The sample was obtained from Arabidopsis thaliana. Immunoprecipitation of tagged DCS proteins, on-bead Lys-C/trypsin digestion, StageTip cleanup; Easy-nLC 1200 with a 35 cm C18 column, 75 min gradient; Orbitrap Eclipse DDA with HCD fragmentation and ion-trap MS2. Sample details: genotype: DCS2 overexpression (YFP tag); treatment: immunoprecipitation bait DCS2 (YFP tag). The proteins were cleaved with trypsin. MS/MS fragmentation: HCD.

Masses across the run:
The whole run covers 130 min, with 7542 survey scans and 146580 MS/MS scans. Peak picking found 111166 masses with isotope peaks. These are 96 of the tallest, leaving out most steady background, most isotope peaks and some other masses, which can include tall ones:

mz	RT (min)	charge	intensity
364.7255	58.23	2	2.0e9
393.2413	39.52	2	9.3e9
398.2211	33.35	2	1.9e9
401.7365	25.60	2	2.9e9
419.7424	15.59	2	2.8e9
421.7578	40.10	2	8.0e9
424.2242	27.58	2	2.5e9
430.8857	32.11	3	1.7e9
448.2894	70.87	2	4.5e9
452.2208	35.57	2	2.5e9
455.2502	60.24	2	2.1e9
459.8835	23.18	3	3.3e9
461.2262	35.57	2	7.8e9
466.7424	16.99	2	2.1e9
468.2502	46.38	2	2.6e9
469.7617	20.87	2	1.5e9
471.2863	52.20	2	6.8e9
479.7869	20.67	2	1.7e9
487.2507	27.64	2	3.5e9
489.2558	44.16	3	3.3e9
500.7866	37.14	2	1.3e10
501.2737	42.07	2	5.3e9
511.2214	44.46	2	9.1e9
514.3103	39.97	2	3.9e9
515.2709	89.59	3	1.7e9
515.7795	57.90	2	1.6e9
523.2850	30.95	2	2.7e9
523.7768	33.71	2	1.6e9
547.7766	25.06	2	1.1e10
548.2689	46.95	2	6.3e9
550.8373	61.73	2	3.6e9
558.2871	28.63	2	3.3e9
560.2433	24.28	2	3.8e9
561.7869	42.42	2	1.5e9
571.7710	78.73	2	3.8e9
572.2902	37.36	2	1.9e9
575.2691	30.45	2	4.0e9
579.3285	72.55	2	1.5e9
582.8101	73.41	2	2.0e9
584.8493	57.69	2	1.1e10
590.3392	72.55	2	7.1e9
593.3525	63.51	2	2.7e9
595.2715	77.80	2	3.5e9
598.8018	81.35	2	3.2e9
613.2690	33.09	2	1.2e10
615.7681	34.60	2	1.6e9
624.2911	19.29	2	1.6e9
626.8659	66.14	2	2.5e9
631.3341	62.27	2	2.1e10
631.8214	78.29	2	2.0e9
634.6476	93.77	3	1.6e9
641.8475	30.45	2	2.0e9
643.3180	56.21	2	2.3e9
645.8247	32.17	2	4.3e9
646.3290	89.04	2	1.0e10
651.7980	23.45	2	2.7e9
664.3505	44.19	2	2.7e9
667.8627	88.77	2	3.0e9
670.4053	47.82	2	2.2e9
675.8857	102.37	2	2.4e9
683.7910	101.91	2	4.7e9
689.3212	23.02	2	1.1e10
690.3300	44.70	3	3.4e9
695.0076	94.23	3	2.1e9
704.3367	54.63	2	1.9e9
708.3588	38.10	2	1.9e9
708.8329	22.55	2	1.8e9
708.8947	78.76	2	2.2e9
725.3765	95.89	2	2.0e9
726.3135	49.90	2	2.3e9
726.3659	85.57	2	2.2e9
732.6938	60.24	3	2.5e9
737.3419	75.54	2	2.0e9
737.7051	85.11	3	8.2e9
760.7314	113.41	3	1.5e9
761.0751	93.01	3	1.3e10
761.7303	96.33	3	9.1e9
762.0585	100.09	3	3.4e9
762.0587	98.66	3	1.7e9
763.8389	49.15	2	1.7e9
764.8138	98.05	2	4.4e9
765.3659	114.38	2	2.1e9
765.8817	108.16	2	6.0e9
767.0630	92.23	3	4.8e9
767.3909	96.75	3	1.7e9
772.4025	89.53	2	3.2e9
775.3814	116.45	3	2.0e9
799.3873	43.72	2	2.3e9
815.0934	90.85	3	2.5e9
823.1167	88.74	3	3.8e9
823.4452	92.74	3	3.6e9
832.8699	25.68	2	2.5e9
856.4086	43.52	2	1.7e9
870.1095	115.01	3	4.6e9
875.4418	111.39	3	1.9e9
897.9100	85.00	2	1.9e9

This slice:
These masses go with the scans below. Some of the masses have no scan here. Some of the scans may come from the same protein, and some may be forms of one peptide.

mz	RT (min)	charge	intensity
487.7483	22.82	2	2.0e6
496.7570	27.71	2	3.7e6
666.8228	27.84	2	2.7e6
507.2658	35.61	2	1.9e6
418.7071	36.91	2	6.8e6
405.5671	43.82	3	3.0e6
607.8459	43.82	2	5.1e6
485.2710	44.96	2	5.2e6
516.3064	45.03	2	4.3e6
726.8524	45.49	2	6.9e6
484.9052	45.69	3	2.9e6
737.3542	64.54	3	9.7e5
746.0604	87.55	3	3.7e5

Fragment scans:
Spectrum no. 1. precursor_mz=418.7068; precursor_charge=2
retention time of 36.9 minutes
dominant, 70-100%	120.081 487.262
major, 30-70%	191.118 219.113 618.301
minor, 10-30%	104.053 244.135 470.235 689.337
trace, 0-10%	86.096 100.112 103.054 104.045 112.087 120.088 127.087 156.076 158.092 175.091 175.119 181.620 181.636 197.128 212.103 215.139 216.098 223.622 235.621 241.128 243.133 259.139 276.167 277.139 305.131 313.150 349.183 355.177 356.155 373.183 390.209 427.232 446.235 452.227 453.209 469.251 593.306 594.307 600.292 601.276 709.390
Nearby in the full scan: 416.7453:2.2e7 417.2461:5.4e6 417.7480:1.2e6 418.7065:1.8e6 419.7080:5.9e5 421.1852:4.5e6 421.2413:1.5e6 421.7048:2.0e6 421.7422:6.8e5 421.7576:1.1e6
Call: FAMPNTR - firm
From: ATP-dependent Clp protease proteolytic subunit 4, chloroplastic (CLPP4, Q94B60)
Peak identities: 104.05 M immonium; 112.09 R-NH3 immonium; 120.08 F immonium; 158.09 y1-NH3; 175.12 y1; 191.12 a2; 212.10 internal PN; 216.10 internal NT; 219.11 b2; 235.62 y4-NH3++; 244.14 y4++; 259.14 y2-NH3; 276.17 y2; 313.15 internal PNT; 373.18 y3-NH3; 390.21 y3; 469.25 y4-H2O; 470.24 y4-NH3; 487.26 y4; 600.29 y5-H2O; 601.28 y5-NH3; 618.30 y5; 689.34 y6

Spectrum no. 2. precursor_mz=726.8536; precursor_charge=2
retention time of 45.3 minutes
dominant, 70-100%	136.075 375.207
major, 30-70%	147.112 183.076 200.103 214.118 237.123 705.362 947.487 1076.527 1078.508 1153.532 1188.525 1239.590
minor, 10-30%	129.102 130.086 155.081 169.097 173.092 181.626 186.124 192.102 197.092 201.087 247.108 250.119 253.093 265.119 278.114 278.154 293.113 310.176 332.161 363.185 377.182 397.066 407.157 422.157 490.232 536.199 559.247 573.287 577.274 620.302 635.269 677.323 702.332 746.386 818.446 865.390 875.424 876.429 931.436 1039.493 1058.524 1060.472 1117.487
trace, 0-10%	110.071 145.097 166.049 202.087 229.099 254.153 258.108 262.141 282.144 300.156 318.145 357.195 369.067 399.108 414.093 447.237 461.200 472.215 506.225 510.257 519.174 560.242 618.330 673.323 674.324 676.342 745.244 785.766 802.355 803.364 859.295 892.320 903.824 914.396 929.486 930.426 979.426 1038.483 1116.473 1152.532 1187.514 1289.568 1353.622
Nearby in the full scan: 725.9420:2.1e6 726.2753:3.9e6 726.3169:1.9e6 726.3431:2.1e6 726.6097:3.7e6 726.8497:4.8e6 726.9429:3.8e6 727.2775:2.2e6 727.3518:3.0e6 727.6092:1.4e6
Call: VNYEEISKDPMK - firm
From: ATP-dependent Clp protease proteolytic subunit 4, chloroplastic (CLPP4, Q94B60)
Peak identities: 129.10 y1-H2O; 130.09 y1-NH3; 136.08 Y immonium; 147.11 y1; 186.12 a2; 197.09 b2-NH3; 214.12 b2; 229.10 internal PM; 250.12 internal NY-CO; 265.12 internal YE-CO; 278.11 internal NY; 278.15 y2; 293.11 internal YE; 357.20 y3-H2O; 375.21 y3; 377.18 b3; 407.16 internal NYE; 422.16 internal YEE; 490.23 y4; 506.23 b4; 536.20 internal NYEE; 618.33 y5; 620.30 y10++; 635.27 b5; 677.32 y11++; 705.36 y6; 818.45 y7; 929.49 y8-H2O; 947.49 y8; 1058.52 y9-H2O; 1076.53 y9; 1078.51 b9; 1239.59 y10; 1289.57 b11-NH3

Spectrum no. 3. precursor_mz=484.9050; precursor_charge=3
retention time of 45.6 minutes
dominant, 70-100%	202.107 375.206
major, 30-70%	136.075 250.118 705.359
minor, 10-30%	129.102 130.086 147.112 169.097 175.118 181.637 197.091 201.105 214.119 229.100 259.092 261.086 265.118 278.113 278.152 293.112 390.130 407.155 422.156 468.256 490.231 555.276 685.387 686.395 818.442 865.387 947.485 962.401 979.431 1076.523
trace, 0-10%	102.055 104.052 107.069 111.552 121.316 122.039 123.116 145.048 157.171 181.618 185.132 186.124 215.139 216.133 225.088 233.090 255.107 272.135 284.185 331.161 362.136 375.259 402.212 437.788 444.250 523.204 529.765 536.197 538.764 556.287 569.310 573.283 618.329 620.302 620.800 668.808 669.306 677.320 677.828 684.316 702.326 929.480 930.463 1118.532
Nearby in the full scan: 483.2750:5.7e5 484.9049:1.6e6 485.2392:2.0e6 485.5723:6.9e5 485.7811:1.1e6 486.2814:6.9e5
Same neutral mass as scan 2, in a different charge state and at about the same time. Recurring here: that scan's y4, y5, y6, y7, y8, y9, y10++ and y11++.
Call: VNYEEISKDPMK - firm
From: ATP-dependent Clp protease proteolytic subunit 4, chloroplastic (CLPP4, Q94B60)
Peak identities: 102.06 E immonium; 104.05 M immonium; 129.10 y1-H2O; 130.09 y1-NH3; 136.08 Y immonium; 147.11 y1; 186.12 a2; 197.09 b2-NH3; 214.12 b2; 278.15 y2; 331.16 internal SKD; 375.21 y3; 407.16 internal NYE; 422.16 internal YEE; 490.23 y4; 529.77 y9-H2O++; 536.20 internal NYEE; 538.76 y9++; 618.33 y5; 620.30 y10++; 620.80 y10++ M+1; 668.81 y11-NH3++; 669.31 y11-NH3++ M+1; 677.32 y11++; 677.83 y11++ M+1; 705.36 y6; 818.44 y7; 929.48 y8-H2O; 930.46 y8-NH3; 947.49 y8; 1076.52 y9

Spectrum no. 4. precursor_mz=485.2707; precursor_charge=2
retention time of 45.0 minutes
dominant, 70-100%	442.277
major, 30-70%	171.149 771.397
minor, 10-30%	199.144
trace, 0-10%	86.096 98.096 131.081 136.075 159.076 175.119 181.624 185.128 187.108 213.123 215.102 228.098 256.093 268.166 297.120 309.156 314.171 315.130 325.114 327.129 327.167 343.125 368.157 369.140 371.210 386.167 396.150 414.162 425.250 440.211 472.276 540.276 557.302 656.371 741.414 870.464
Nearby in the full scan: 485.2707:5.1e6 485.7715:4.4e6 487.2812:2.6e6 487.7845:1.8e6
Call: VVDVDPGLR - firm
From: Elongation factor P (EF-P) family protein (At3g08740, A0A654F590)
Peak identities: 86.10 L/I immonium; 171.15 a2; 175.12 y1; 187.11 internal VD-CO; 199.14 b2; 215.10 internal VD; 268.17 internal PGL; 314.17 b3; 425.25 y4-NH3; 442.28 y4; 540.28 y5-NH3; 557.30 y5; 656.37 y6; 771.40 y7; 870.46 y8

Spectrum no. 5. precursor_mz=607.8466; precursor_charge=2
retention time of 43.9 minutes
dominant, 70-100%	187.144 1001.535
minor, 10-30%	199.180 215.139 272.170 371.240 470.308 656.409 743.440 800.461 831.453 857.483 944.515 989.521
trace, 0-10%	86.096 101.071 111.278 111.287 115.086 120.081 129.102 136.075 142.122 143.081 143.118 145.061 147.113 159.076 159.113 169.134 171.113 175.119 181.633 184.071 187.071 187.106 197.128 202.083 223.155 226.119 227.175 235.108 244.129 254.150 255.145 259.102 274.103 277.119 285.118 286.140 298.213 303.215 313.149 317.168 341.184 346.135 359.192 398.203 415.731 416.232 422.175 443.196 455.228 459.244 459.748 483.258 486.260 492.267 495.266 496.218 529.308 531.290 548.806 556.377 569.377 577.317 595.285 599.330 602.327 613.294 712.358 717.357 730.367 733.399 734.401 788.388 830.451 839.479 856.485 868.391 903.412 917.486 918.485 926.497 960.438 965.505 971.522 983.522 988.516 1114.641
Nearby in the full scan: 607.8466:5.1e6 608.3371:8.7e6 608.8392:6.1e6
Call: LIASPGFPEKR - good
From: AP-1 complex subunit gamma-2 (At1g60070, Q9ZUI6) (or a close relative)
Peak identities: 86.10 L/I immonium; 120.08 F immonium; 175.12 y1; 199.18 a2; 227.18 b2; 298.21 b3; 303.22 y2; 415.73 y7++; 459.24 y8++; 486.26 y9-NH3++; 529.31 y4; 599.33 precursor-NH3++; 733.40 y6; 830.45 y7; 917.49 y8; 988.52 y9
Probably co-isolated: TLGSGGSSVVVPR, 2+, precursor 608.34. Ions: 215.14 b2; 272.17 y2; 359.19 b4; 371.24 y3; 470.31 y4; 569.38 y5; 656.41 y6; 743.44 y7; 800.46 y8; 857.48 y9; 944.52 y10; 1001.54 y11

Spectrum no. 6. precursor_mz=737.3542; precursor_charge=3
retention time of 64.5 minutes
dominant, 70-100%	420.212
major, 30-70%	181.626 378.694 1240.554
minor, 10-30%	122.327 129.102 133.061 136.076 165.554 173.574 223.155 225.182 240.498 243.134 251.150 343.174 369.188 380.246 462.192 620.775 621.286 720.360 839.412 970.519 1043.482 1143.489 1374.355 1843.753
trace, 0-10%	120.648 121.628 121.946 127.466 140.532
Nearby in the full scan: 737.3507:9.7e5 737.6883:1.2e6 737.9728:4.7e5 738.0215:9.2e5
Call: HIPHAEATLPTDTWDQSYK - good
From: Molybdopterin biosynthesis protein CNX1 (CNX1, Q39054)
Peak identities: 129.10 y1-H2O; 136.08 Y immonium; 223.16 a2; 243.13 b4++; 251.15 b2; 343.17 b6++; 378.69 b7++; 420.21 b8-H2O++; 620.78 y10++; 839.41 b8-H2O; 970.52 b9; 1143.49 y9; 1240.55 y10

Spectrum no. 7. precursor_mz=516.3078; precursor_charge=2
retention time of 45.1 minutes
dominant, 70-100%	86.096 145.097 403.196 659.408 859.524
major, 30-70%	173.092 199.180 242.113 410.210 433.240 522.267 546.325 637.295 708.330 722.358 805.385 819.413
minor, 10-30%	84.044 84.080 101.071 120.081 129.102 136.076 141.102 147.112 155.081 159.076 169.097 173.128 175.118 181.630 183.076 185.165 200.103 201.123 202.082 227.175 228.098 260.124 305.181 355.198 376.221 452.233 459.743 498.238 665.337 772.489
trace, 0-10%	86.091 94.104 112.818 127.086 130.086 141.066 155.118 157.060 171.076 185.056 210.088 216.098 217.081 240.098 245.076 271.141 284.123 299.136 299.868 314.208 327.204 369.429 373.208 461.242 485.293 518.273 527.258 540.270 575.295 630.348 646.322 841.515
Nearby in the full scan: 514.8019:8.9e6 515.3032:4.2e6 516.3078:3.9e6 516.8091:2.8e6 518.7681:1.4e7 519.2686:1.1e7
Call: TASIILGAGTK - firm
From: ATP-dependent Clp protease proteolytic subunit 4, chloroplastic (CLPP4, Q94B60)
Peak identities: 84.08 K-NH3 immonium; 86.10 L/I immonium; 129.10 y1-H2O; 130.09 y1-NH3; 141.07 internal AS-H2O; 145.10 a2; 147.11 y1; 155.08 b2-H2O; 159.08 internal AS; 173.09 b2; 173.13 internal SI-CO; 199.18 internal II-CO; 201.12 internal SI; 227.18 internal II; 242.11 b3-H2O; 260.12 b3; 305.18 y3; 314.21 internal SII; 355.20 b4-H2O; 373.21 b4; 376.22 y4; 433.24 y5; 546.33 y6; 659.41 y7; 772.49 y8; 841.52 y9-H2O; 859.52 y9

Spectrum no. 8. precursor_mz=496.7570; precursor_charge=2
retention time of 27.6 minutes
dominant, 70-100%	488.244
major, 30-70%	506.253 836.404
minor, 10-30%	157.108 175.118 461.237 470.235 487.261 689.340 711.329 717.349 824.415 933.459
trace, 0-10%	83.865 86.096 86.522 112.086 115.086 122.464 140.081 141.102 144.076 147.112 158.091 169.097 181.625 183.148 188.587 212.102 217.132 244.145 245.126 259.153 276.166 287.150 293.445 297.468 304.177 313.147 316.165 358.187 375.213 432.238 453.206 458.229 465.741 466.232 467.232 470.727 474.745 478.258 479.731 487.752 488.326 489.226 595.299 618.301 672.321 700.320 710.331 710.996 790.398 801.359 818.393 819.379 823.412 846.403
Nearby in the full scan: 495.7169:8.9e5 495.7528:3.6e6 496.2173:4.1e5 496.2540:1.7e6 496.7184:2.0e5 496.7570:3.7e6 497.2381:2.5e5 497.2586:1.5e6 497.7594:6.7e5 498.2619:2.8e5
Relative to scan 1, the neutral mass is about 156.10 Da heavier. The peaks in common include scan 1's y1, y2, y4, y5 and y6. Moved by the same mass: scan 1's b2 to 375.21 (b3 here).
Call: RFAMPNTR - firm
From: ATP-dependent Clp protease proteolytic subunit 4, chloroplastic (CLPP4, Q94B60)
Peak identities: 112.09 R-NH3 immonium; 157.11 y1-H2O; 158.09 y1-NH3; 175.12 y1; 212.10 internal PN; 276.17 y2; 287.15 b2-NH3; 304.18 b2; 313.15 internal PNT; 358.19 b3-NH3; 375.21 b3; 470.24 y4-NH3; 478.26 a4; 487.26 y4; 487.75 precursor-H2O++; 488.24 precursor-NH3++; 489.23 b4-NH3; 506.25 b4; 618.30 y5; 689.34 y6; 700.32 b6-NH3; 717.35 b6; 790.40 a7; 818.39 b7; 819.38 y7-NH3; 836.40 y7

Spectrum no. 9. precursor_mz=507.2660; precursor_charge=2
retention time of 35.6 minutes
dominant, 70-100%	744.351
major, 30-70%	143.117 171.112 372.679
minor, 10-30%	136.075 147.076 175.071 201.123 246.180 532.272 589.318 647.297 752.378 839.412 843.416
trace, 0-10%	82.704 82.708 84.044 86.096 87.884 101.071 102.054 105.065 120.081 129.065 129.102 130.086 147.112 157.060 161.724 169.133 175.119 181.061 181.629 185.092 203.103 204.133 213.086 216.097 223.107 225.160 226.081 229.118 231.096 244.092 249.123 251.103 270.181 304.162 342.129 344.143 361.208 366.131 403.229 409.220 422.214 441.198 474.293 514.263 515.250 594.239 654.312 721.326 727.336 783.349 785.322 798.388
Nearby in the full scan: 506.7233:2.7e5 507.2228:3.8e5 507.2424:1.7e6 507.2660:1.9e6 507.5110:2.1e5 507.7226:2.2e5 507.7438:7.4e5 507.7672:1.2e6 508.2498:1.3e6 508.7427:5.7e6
Call: AVVPDEVER - firm
From: Molybdopterin biosynthesis protein CNX1 (CNX1, Q39054)
Peak identities: 84.04 E-H2O immonium; 102.05 E immonium; 143.12 a2; 171.11 b2; 175.12 y1; 185.09 internal PD-CO; 201.12 internal EV-CO; 213.09 internal PD; 229.12 internal EV; 270.18 b3; 304.16 y2; 342.13 internal PDE; 344.14 internal DEV; 372.68 y6++; 403.23 y3; 422.21 y7++; 441.20 internal VPDE; 514.26 y4-H2O; 515.25 y4-NH3; 532.27 y4; 647.30 y5; 744.35 y6; 839.41 b8; 843.42 y7

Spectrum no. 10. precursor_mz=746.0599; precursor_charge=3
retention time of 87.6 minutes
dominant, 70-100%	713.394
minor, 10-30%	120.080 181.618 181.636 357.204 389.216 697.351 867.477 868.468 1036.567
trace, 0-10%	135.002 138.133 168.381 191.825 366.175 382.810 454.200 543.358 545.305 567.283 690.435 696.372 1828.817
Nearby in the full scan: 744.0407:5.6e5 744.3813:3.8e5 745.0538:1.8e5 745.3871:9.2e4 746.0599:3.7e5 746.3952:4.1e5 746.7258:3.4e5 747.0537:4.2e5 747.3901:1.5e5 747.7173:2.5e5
Call: FLQLHLDPASSNSLPANGNIK - tentative
From: AP-1 complex subunit gamma-2 (At1g60070, Q9ZUI6), if the peptide is right
Peak identities: 120.08 F immonium; 357.20 y7++; 366.18 internal HLD; 389.22 b3; 545.31 y5; 696.37 y7-NH3; 697.35 b13-NH3++; 713.39 y7; 867.48 b7

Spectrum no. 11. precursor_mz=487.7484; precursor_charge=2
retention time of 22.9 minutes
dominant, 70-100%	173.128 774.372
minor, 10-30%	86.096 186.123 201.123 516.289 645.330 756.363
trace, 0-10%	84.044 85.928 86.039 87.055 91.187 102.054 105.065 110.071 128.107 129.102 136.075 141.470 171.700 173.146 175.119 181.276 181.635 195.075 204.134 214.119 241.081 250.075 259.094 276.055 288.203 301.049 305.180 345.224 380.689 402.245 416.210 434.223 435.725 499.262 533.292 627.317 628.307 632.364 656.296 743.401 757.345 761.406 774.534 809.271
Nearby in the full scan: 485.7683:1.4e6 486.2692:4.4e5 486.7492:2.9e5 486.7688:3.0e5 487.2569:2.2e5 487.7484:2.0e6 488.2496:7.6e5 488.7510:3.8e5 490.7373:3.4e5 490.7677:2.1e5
Call: SIEENGGLR - firm
From: AP-1 complex subunit gamma-2 (At1g60070, Q9ZUI6)
Peak identities: 84.04 E-H2O immonium; 86.10 L/I immonium; 87.06 N immonium; 102.05 E immonium; 173.13 a2; 175.12 y1; 201.12 b2; 241.08 internal EE-H2O; 259.09 internal EE; 288.20 y2; 345.22 y3; 402.25 y4; 499.26 y5-NH3; 516.29 y5; 627.32 y6-H2O; 628.31 y6-NH3; 645.33 y6; 756.36 y7-H2O; 757.35 y7-NH3; 774.37 y7

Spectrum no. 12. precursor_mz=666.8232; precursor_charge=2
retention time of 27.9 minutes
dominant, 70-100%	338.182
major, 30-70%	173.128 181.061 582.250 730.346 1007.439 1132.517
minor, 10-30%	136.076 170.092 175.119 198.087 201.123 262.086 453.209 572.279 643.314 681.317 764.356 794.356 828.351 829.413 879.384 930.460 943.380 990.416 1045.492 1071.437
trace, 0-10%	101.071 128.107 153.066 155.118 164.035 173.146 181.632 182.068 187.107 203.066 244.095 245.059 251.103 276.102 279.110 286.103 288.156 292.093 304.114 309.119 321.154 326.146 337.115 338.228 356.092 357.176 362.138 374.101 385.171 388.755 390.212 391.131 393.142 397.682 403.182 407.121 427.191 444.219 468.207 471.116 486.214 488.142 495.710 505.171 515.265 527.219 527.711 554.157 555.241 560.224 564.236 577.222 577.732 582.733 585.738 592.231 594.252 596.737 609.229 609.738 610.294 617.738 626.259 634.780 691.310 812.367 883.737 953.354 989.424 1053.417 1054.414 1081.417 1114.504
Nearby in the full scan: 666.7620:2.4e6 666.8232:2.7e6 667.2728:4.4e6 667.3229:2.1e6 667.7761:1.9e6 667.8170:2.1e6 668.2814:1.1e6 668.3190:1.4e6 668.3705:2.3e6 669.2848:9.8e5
Call: TVSDTVSAGAGPDR - firm
From: Molybdopterin biosynthesis protein CNX1 (CNX1, Q39054)
Peak identities: 173.13 a2; 175.12 y1; 201.12 b2; 286.10 internal SDT-H2O; 288.16 b3; 304.11 internal SDT; 385.17 b4-H2O; 403.18 b4; 427.19 y4-NH3; 444.22 y4; 486.21 b5-H2O; 572.28 y6; 643.31 y7; 730.35 y8; 829.41 y9; 930.46 y10; 1045.49 y11; 1114.50 y12-H2O; 1132.52 y12

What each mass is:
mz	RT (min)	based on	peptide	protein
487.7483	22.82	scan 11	SIEENGGLR	At1g60070
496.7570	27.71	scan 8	RFAMPNTR	CLPP4
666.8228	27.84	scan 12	TVSDTVSAGAGPDR	CNX1
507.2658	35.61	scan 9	AVVPDEVER	CNX1
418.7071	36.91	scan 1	FAMPNTR	CLPP4
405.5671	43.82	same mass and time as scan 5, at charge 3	LIASPGFPEKR	At1g60070 (or a close relative)
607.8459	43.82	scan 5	LIASPGFPEKR	At1g60070 (or a close relative)
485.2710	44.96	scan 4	VVDVDPGLR	Elongation factor P (EF-P) family protein (A0A654F590)
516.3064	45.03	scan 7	TASIILGAGTK	CLPP4
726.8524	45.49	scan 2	VNYEEISKDPMK	CLPP4
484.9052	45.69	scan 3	VNYEEISKDPMK	CLPP4
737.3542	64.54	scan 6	HIPHAEATLPTDTWDQSYK	CNX1
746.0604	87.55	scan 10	FLQLHLDPASSNSLPANGNIK (uncertain)	At1g60070, if the peptide is right

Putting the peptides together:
- Scans 1, 2, 3, 7 and 8: 4 peptides of ATP-dependent Clp protease proteolytic subunit 4, chloroplastic (CLPP4, Q94B60). These scans cover residues 159-169, 172-179 and 269-280 of its 292 residues.
- Scans 5 and 11: 2 peptides of AP-1 complex subunit gamma-2 (At1g60070, Q9ZUI6). These scans cover residues 76-86 and 302-310 of its 862 residues. 1 of the peptides could also come from a close relative. Scan 10 may belong here too.
- Scans 6, 9 and 12: 3 peptides of Molybdopterin biosynthesis protein CNX1 (CNX1, Q39054). These scans cover residues 473-486, 511-519 and 634-652 of its 670 residues.